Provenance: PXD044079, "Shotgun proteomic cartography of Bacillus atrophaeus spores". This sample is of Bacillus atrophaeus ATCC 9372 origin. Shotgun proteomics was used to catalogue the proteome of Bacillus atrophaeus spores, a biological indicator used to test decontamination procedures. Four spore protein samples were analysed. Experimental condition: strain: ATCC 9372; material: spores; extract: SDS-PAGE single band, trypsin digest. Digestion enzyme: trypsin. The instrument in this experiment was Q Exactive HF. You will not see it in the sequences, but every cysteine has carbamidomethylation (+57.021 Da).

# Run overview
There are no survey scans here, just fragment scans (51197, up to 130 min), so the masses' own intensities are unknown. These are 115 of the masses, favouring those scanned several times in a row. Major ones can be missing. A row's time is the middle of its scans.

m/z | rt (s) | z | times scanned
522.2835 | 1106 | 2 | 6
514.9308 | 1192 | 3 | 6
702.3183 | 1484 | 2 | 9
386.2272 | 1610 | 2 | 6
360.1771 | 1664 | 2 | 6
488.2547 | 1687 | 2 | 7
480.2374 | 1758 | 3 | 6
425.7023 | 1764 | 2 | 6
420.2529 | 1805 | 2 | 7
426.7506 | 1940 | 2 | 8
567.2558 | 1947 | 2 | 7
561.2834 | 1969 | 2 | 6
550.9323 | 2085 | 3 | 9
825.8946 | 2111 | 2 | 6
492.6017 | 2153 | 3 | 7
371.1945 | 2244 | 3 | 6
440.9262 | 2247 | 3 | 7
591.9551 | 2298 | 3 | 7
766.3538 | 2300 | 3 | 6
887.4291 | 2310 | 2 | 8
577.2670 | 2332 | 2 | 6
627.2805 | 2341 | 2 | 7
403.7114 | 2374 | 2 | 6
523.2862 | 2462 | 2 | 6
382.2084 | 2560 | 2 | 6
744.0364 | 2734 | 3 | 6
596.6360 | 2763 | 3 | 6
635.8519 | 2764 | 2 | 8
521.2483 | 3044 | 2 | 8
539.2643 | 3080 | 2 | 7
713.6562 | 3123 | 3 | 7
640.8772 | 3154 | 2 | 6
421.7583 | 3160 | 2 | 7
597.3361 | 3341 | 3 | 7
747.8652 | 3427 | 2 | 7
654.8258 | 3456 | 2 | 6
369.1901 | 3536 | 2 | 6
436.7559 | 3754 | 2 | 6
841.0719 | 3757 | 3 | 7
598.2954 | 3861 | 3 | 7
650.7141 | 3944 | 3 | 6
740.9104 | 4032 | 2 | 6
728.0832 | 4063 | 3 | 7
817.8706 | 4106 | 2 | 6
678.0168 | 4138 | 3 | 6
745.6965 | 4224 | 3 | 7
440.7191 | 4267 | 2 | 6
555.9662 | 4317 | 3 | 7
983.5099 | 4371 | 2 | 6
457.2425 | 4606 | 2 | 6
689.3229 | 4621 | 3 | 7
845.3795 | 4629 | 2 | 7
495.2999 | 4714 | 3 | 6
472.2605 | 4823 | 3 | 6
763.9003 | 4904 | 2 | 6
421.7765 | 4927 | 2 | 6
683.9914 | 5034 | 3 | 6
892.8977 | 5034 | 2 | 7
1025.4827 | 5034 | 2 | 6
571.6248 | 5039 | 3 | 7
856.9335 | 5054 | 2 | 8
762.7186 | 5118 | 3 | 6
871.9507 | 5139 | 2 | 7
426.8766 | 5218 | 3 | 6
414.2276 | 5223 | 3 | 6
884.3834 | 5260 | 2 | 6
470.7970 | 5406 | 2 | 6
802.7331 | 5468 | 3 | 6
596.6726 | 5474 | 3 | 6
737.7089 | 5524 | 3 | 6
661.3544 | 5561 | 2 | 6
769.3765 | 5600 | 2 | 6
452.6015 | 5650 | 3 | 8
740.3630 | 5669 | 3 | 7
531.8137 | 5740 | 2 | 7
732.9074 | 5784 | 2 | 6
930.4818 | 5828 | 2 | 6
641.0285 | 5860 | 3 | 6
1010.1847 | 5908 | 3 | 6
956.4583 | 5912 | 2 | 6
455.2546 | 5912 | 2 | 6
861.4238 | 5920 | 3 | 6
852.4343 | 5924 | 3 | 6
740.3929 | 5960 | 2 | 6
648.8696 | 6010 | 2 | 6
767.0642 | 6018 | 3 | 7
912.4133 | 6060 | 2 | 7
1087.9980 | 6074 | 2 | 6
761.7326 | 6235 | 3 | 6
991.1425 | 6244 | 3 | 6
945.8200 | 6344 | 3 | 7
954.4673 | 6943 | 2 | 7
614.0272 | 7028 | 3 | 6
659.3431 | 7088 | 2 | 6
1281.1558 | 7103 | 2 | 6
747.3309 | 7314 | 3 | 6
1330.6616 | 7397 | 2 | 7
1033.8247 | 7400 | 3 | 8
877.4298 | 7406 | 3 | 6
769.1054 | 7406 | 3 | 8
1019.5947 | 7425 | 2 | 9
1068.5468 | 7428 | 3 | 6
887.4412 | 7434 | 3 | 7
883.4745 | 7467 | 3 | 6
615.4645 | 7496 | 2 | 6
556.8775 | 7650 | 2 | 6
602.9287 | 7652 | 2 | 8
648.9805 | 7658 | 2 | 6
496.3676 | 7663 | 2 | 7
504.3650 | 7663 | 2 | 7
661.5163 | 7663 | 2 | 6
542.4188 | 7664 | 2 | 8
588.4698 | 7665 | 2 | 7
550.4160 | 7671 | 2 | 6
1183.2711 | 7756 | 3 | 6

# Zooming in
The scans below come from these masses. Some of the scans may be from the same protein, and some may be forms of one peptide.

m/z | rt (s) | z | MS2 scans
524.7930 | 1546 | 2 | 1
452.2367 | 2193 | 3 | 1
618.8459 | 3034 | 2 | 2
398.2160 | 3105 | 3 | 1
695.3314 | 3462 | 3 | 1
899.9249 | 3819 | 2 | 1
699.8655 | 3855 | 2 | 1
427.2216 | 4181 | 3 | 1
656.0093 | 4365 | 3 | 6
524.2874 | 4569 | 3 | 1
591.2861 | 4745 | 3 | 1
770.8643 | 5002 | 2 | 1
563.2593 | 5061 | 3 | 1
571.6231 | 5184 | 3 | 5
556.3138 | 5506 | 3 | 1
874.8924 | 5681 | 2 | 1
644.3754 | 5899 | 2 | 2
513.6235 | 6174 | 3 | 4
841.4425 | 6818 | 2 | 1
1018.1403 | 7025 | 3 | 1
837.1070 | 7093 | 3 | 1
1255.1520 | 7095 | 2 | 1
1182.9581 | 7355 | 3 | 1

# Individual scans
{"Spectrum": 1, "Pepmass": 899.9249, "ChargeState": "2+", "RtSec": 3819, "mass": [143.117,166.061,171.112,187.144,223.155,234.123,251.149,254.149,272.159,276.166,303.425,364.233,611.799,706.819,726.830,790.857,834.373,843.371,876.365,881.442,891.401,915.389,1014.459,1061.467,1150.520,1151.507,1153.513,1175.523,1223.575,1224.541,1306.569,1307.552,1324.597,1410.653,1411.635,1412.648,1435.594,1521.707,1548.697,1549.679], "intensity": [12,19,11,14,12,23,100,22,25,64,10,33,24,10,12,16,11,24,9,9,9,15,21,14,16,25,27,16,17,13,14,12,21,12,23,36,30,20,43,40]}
Top hit: LHLEMNANRQEDESI
Conf.: 0.99
Runners-up: none
What each peak is:
223.155,a2
251.149,b2
364.233,b3
790.857,b13++
834.373,b14++
843.371,y14++
891.401,precursor-NH3++
1061.467,y9
1175.523,y10
1306.569,y11
1435.594,y12
1548.697,y13

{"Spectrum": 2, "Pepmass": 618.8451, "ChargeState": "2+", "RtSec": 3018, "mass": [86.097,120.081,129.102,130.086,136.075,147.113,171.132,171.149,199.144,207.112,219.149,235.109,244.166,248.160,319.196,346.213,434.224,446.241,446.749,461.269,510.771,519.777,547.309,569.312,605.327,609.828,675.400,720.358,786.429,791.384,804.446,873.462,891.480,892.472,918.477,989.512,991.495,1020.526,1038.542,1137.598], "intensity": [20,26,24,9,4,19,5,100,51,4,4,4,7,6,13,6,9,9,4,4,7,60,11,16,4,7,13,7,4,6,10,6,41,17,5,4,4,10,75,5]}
Top hit: no reliable match

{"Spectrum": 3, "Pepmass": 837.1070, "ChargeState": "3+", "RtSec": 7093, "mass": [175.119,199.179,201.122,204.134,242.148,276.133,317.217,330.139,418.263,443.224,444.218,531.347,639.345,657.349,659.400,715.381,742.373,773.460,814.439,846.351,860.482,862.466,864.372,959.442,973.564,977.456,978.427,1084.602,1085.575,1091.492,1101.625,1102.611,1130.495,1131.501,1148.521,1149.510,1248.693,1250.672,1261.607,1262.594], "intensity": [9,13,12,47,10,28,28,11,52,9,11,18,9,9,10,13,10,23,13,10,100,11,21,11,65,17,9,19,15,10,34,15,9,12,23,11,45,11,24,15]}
Top hit: GIYGEGSEALGNIFQISNQITLGK
Conf.: 0.99
Runners-up: none
What each peak is:
201.122,y4-NH3++
204.134,y2
242.148,QI internal
276.133,FQ internal
317.217,y3
330.139,SNQ internal
418.263,y4
443.224,QISN internal
531.347,y5
860.482,y8
864.372,b9
959.442,b10-H2O
973.564,y9
977.456,b10
1084.602,y10-NH3
1101.625,y10
1131.501,b12-NH3
1148.521,b12
1248.693,y11
1261.607,b13

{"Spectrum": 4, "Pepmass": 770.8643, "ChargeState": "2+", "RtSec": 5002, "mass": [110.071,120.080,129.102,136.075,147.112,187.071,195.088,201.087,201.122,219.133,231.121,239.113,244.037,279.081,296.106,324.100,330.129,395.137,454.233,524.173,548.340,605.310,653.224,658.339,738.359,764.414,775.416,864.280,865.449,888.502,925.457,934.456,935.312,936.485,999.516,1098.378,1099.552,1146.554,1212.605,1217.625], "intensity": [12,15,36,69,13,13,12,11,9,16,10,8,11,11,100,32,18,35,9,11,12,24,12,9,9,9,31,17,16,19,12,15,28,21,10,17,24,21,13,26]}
Top hit: CYAEELGLKEETV
Conf.: 0.99
Runners-up: none
What each peak is:
136.075,imm. Y
201.087,AE internal
201.122,y2-H2O
219.133,y2
296.106,a2
324.100,b2
330.129,AEE internal
395.137,b3
524.173,b4
605.310,y5
653.224,b5
775.416,y7
888.502,y8
1217.625,y11

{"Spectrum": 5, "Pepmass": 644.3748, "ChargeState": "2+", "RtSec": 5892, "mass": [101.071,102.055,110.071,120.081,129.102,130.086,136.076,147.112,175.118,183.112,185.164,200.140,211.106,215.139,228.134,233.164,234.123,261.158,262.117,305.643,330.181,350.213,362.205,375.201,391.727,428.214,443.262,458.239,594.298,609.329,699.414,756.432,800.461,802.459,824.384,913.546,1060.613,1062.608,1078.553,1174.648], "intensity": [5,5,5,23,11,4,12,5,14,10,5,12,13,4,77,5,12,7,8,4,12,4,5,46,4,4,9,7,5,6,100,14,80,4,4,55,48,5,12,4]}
Top hit: INFLTPNTIVR
Conf.: 0.99
Runners-up: none
What each peak is:
120.081,imm. F
175.118,y1
200.140,a2
211.106,b2-NH3
215.139,LT internal
228.134,b2
233.164,FL-CO internal
234.123,NF-CO internal
261.158,FL internal
262.117,NF internal
350.213,y6++
362.205,FLT internal
375.201,b3
391.727,y7-H2O++
699.414,y6
800.461,y7
913.546,y8
1060.613,y9
1174.648,y10

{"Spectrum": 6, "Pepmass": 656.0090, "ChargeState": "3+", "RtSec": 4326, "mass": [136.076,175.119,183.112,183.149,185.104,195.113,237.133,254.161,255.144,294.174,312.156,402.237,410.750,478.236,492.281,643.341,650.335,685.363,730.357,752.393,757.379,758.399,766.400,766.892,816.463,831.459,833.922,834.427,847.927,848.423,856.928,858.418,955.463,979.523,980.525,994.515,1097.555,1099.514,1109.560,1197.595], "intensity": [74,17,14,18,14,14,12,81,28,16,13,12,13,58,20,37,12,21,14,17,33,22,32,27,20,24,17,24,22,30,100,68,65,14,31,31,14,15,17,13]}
Top hit: unassigned

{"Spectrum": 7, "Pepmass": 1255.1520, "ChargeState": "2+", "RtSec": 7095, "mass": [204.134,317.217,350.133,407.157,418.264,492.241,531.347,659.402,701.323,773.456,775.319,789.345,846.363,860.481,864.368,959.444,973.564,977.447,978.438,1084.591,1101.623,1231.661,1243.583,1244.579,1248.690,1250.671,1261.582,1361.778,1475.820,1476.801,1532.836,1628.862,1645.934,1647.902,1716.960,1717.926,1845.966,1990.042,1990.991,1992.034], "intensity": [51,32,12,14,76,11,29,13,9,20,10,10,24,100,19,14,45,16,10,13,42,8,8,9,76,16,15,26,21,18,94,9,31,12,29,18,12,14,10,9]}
The same neutral mass as scan 3, at another charge and at about the same time. The peaks in common include that scan's y2, y3, y4, y5, y8, y9, y10 and y11.
Top hit: GIYGEGSEALGNIFQISNQITLGK
Conf.: 0.99
Runners-up: none
What each peak is:
204.134,y2
317.217,y3
350.133,YGE internal
407.157,YGEG internal
418.264,y4
531.347,y5
659.402,y6
773.456,y7
775.319,b8-H2O
846.363,b9-H2O
860.481,y8
864.368,b9
959.444,b10-H2O
973.564,y9
977.447,b10
1084.591,y10-NH3
1101.623,y10
1231.661,y11-NH3
1243.583,b13-H2O
1244.579,b13-NH3
1248.690,y11
1361.778,y12
1475.820,y13
1532.836,y14
1645.934,y15
1716.960,y16
1990.042,y19

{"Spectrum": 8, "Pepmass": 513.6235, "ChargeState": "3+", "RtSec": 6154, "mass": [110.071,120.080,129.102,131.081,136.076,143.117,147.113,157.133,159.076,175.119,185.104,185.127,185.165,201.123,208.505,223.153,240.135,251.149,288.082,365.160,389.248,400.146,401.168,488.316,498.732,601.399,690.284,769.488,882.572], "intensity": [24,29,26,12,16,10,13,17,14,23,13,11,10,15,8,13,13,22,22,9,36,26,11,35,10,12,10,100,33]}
Top hit: ASVMMHLPALVLTR
Conf.: 0.99
Runners-up: none
What each peak is:
110.071,imm. H
131.081,a2
157.133,AL-CO internal
159.076,b2
175.119,y1
185.127,AL internal
223.153,HL-CO internal
240.135,b3-H2O
251.149,HL internal
389.248,y3
400.146,MMH internal
488.316,y4
601.399,y5
769.488,y7
882.572,y8

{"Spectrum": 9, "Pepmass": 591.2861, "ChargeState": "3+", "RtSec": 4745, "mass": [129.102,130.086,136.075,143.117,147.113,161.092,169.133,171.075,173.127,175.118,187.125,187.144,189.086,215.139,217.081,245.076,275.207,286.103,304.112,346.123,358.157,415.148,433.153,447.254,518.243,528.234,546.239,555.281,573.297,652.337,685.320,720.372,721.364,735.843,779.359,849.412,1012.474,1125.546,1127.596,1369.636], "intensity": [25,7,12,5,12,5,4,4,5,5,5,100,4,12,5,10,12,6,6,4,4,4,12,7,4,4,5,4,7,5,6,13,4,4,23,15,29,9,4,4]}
Top hit: TISTDELYECLGDKK
Conf.: 0.99
Runners-up: none
What each peak is:
129.102,y1-H2O
130.086,y1-NH3
136.075,imm. Y
147.113,y1
161.092,ST-CO internal
171.075,ST-H2O internal
187.144,a2
189.086,ST internal
215.139,b2
217.081,TD internal
245.076,DE internal
275.207,y2
286.103,STD-H2O internal
304.112,STD internal
346.123,TDE internal
358.157,DEL internal
433.153,STDE internal
447.254,y4
518.243,b5
685.320,y11++
720.372,y6
735.843,y12++
779.359,y13++
849.412,y7
1012.474,y8
1125.546,y9
1369.636,y11

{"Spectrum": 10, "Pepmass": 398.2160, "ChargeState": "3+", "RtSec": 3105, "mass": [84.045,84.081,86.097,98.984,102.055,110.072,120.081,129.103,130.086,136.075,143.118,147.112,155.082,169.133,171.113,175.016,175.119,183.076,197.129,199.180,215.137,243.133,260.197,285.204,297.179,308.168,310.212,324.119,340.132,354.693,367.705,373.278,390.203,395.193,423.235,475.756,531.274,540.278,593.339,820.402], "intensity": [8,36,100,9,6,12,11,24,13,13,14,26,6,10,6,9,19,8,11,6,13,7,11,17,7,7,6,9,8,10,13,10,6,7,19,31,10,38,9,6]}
Top hit: IELEDRVYR
Conf.: 0.99
Runners-up: none
What each peak is:
84.045,imm. E-H2O
86.097,imm. L/I
102.055,imm. E
136.075,imm. Y
175.119,y1
215.137,a2
243.133,b2
297.179,y4++
354.693,y5++
475.756,y7++
531.274,y8-H2O++
540.278,y8++

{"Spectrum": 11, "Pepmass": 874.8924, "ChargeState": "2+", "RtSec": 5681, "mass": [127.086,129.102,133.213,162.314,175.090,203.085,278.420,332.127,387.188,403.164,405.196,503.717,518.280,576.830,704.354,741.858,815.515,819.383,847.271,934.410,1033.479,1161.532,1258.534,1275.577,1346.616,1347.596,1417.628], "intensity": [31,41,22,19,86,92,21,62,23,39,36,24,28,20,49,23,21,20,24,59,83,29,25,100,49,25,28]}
Top hit: AMEAANQVDDWIEEK
Conf.: 0.99
Runners-up: none
What each peak is:
129.102,y1-H2O
175.090,a2
203.085,b2
332.127,b3
387.188,y3-H2O
403.164,b4
405.196,y3
518.280,y4
704.354,y5
819.383,y6
934.410,y7
1033.479,y8
1161.532,y9
1275.577,y10
1346.616,y11

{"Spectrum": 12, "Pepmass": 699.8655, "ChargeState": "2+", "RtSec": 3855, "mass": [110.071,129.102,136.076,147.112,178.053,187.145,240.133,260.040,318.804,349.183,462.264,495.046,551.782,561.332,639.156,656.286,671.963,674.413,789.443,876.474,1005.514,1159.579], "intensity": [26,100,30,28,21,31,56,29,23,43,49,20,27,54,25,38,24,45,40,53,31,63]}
Top hit: [Gln->pyro-Glu]-QKGPESDIVLSSR
Conf.: 0.99
Runners-up: none
What each peak is:
240.133,b2
349.183,y3
462.264,y4
551.782,y10++
561.332,y5
674.413,y6
789.443,y7
876.474,y8
1005.514,y9
1159.579,y11

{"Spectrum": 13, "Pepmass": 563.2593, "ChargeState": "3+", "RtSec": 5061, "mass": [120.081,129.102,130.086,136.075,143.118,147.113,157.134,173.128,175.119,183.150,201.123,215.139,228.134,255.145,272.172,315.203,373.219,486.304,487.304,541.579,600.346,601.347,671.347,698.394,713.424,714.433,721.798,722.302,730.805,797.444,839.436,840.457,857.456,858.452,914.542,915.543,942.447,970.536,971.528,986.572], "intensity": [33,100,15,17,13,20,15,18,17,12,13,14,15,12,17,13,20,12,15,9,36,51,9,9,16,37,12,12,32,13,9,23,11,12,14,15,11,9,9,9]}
Top hit: no reliable match

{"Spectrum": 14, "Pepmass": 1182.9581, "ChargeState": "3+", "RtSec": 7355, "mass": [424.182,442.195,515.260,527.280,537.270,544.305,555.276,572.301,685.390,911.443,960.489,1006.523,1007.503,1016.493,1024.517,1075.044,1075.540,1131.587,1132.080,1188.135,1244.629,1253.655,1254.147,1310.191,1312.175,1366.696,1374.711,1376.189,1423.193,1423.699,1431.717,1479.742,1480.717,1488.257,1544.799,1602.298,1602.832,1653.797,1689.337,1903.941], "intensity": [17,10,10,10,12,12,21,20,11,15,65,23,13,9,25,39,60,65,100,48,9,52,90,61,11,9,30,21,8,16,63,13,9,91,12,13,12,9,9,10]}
Top hit: GLSSNILNELMILTQPGFLQQYSGSALRPNER
Conf.: 0.90
Runners-up: none
What each peak is:
442.195,b5-NH3
515.260,y4
555.276,b6-NH3
572.301,b6
685.390,b7
911.443,b9-NH3
960.489,y17++
1024.517,y18++
1075.044,y19++
1075.540,y19++ M+1
1131.587,y20++
1132.080,y20++ M+1
1188.135,y21++
1244.629,y22-H2O++
1253.655,y22++
1254.147,y22++ M+1
1310.191,y23++
1374.711,y24++
1423.193,y25-NH3++
1423.699,y25-NH3++ M+1
1431.717,y25++
1479.742,y26-NH3++
1488.257,y26++
1544.799,y27++

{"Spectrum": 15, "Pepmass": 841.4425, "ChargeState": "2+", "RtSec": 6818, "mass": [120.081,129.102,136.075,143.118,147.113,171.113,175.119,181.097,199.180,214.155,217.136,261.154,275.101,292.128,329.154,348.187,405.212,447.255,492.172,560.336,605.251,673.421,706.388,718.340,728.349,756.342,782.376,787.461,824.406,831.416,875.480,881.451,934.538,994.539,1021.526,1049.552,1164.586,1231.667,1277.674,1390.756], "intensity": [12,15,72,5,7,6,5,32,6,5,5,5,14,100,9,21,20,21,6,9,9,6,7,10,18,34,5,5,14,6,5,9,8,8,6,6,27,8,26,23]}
Top hit: YQIIDDFNLIVSNK
Conf.: 0.99
Runners-up: none
What each peak is:
120.081,imm. F
129.102,y1-H2O
136.075,imm. Y
147.113,y1
261.154,y2
275.101,b2-NH3
292.128,b2
348.187,y3
405.212,b3
447.255,y4
492.172,DDFN internal
560.336,y5
673.421,y6
787.461,y7
934.538,y8
1049.552,y9
1164.586,y10
1277.674,y11
1390.756,y12

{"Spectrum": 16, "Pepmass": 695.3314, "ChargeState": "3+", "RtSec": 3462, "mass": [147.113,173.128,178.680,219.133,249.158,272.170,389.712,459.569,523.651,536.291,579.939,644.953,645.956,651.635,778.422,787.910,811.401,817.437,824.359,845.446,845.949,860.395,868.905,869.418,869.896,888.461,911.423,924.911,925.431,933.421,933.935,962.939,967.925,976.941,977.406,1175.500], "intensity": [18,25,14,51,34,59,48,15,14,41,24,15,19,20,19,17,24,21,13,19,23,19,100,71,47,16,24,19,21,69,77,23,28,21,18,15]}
Against scan 1, this peptide measures about 285.14 Da heavier. Moved by the same mass, divided by the ion's charge: scan 1's b2 to 536.291 (b4 here), b13++ to 933.421 (b15++ here), b14++ to 976.941 (b16++ here).
Top hit: ERLHLEMNANRQEDESI
Conf.: 0.90
Runners-up: none
What each peak is:
219.133,y2
389.712,b6++
536.291,b4
778.422,b6
860.395,b14-NH3++
868.905,b14++
924.911,b15-NH3++
933.421,b15++
976.941,b16++

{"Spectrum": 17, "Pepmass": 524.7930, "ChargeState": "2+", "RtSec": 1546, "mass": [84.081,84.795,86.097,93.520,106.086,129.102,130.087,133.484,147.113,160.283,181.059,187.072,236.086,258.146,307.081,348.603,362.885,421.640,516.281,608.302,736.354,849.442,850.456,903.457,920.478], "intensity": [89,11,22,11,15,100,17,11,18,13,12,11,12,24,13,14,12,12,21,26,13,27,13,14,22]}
Top hit: KALQFGEQK
Conf.: 0.99
Runners-up: none
What each peak is:
84.081,imm. K-NH3
86.097,imm. L/I
129.102,y1-H2O
130.087,y1-NH3
147.113,y1
258.146,y2-NH3
516.281,precursor-NH3++
608.302,y5
736.354,y6
849.442,y7
903.457,y8-NH3
920.478,y8

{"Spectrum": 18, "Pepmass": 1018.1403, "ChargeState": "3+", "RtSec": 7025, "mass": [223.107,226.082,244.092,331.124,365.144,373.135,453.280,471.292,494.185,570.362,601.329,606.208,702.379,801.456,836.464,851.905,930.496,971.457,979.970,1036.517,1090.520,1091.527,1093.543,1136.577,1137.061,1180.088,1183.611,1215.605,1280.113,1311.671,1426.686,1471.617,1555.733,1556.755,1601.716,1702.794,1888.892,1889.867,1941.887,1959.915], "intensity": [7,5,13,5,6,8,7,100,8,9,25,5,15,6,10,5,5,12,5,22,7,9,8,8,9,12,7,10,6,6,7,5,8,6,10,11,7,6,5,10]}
Top hit: YSNEEASSIIQQFEDQFAEHEVPGIGK
Conf.: 0.99
Runners-up: none
What each peak is:
223.107,a2
226.082,NE-H2O internal
244.092,NE internal
331.124,SNE internal
365.144,b3
373.135,NEE internal
471.292,y5
494.185,b4
570.362,y6
606.208,b5-NH3
836.464,y8
851.905,y15++
971.457,y17-NH3++
979.970,y17++
1036.517,y18++
1136.577,y20++
1180.088,y21++
1183.611,y11
1215.605,y22++
1280.113,y23++
1311.671,y12
1426.686,y13
1555.733,y14
1702.794,y15
1941.887,y17-NH3

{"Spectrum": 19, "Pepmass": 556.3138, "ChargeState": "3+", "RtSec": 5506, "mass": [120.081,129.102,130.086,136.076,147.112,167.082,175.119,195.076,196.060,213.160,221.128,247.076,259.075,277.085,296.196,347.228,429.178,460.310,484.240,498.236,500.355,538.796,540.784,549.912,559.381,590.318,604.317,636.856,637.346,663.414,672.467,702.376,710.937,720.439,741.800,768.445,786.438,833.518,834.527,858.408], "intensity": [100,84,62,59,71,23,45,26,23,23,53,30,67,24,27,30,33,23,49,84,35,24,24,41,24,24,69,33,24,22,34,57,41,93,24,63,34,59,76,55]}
Top hit: MDINRLDHLVLTVK
Conf.: 0.99
Runners-up: none
What each peak is:
129.102,y1-H2O
130.086,y1-NH3
147.112,y1
247.076,b2
347.228,y3
460.310,y4
498.236,b8++
559.381,y5
604.317,b10++
672.467,y6
702.376,b12-H2O++
710.937,y12++
768.445,y13++
858.408,b7
Probably co-isolated: EM[Oxidation]IGYLLVR [z=2] - y1 175.119, b2 277.085, y4 500.355, y5 663.414, y6 720.439, y7 833.518

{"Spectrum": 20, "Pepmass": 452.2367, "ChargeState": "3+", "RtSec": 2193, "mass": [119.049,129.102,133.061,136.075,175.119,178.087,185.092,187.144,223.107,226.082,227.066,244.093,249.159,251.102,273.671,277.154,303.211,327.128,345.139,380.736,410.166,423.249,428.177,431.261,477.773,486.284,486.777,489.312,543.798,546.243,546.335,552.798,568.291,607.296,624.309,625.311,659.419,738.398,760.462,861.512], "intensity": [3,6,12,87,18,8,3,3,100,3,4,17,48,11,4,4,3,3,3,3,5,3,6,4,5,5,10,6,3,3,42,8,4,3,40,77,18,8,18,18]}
Top hit: SYDQTTIGSVKR
Conf.: 0.99
Runners-up: none
What each peak is:
136.075,imm. Y
175.119,y1
223.107,a2
244.093,DQ internal
251.102,b2
273.671,y5++
303.211,y2
327.128,DQT-H2O internal
345.139,DQT internal
380.736,y7++
431.261,y8++
486.284,y9-H2O++
486.777,y9-NH3++
489.312,y4
543.798,y10-H2O++
546.335,y5
552.798,y10++
659.419,y6
760.462,y7
861.512,y8

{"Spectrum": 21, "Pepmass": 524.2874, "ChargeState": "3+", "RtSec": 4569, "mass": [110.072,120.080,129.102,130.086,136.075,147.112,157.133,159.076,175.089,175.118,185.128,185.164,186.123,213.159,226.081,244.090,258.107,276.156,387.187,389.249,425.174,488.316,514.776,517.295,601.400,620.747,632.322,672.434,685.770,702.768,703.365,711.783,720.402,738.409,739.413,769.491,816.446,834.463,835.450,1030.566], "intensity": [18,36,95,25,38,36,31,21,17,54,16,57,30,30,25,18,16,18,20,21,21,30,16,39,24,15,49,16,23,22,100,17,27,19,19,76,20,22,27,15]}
Relative to scan 8, the neutral mass is about 31.99 Da heavier. The peaks in common include scan 8's b2, y1, y3, y4, y5 and y7.
Top hit: ASVM[Oxidation]M[Oxidation]HLPALVLTR
Conf.: 0.99
Runners-up: none
What each peak is:
110.072,imm. H
159.076,b2
175.118,y1
186.123,y3-H2O++
389.249,y3
488.316,y4
601.400,y5
672.434,y6
769.491,y7

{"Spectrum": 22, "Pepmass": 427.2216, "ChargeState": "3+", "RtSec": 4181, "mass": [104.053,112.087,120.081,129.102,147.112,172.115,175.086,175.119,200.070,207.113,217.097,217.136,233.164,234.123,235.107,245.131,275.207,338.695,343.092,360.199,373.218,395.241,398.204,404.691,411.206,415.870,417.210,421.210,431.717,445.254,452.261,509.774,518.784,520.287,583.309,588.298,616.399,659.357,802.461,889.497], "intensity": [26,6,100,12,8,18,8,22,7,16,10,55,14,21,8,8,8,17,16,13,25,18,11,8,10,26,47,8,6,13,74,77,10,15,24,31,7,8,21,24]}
Top hit: NFDNIRFPTR
Conf.: 0.99
Runners-up: none
What each peak is:
112.087,imm. R-NH3
120.081,imm. F
175.119,y1
234.123,a2
338.695,y5++
373.218,y3
395.241,y6++
452.261,y7++
509.774,y8++
520.287,y4
583.309,y9++
659.357,y5-NH3

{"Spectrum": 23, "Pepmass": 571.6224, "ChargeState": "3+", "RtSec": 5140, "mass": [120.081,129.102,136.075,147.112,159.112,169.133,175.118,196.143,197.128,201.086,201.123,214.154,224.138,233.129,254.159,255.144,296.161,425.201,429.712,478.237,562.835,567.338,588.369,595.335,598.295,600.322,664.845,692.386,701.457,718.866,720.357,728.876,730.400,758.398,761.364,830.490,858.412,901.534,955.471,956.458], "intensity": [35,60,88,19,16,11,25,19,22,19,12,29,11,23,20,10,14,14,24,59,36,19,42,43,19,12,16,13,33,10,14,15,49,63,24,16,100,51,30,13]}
Top hit: none found

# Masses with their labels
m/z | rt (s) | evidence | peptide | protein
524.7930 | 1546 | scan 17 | KALQFGEQK | Glyoxalase/bleomycin resistance protein/dioxygenase (A0ABM5LV75)
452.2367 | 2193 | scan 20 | SYDQTTIGSVKR | Integrase phage SPbeta (A0ABN3Z8P0)
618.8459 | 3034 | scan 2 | unknown | -
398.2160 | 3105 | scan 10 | IELEDRVYR | mcsB
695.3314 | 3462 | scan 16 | ERLHLEMNANRQEDESI | mcsB
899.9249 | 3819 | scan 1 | LHLEMNANRQEDESI | mcsB
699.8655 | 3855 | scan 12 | [Gln->pyro-Glu]-QKGPESDIVLSSR | mcsB
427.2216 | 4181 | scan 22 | NFDNIRFPTR | mcsB
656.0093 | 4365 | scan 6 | unknown | -
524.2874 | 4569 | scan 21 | ASVM[Oxidation]M[Oxidation]HLPALVLTR | mcsB
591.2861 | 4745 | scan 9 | TISTDELYECLGDKK | Integrase phage SPbeta (A0ABN3Z8P0)
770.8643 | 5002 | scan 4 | CYAEELGLKEETV | Integrase phage SPbeta (A0ABN3Z8P0)
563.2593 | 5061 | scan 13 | unknown | -
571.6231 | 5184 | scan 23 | unknown | -
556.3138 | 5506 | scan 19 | MDINRLDHLVLTVK | Glyoxalase/bleomycin resistance protein/dioxygenase (A0ABM5LV75)
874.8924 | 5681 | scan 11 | AMEAANQVDDWIEEK | mcsB
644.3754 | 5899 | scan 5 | INFLTPNTIVR | Integrase phage SPbeta (A0ABN3Z8P0)
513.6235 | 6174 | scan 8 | ASVMMHLPALVLTR | mcsB
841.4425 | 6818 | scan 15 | YQIIDDFNLIVSNK | Integrase phage SPbeta (A0ABN3Z8P0)
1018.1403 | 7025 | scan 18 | YSNEEASSIIQQFEDQFAEHEVPGIGK | mcsB
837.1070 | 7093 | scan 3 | GIYGEGSEALGNIFQISNQITLGK | mcsB
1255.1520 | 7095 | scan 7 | GIYGEGSEALGNIFQISNQITLGK | mcsB
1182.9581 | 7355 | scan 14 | GLSSNILNELMILTQPGFLQQYSGSALRPNER | mcsB

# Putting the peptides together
- Scans 1, 3, 7, 8, 10, 11, 12, 14, 16, 18, 21 and 22: 10 peptides of Protein-arginine kinase (mcsB, A0ABM5M3K4). These scans cover residues 17-29, 35-71, 138-152, 177-190, 208-231, 264-272, 306-337 and 347-363 of its 363 residues.
- Scans 4, 5, 9, 15 and 20: 5 peptides of Integrase phage SPbeta (BATR1942_07680, A0ABN3Z8P0). These scans cover residues 54-65, 92-106, 248-258, 281-294 and 313-325 of its 325 residues.
- Scans 17 and 19: 2 peptides of Glyoxalase/bleomycin resistance protein/dioxygenase (BATR1942_04025, A0ABM5LV75). These scans cover residues 1-14 and 39-47 of its 125 residues.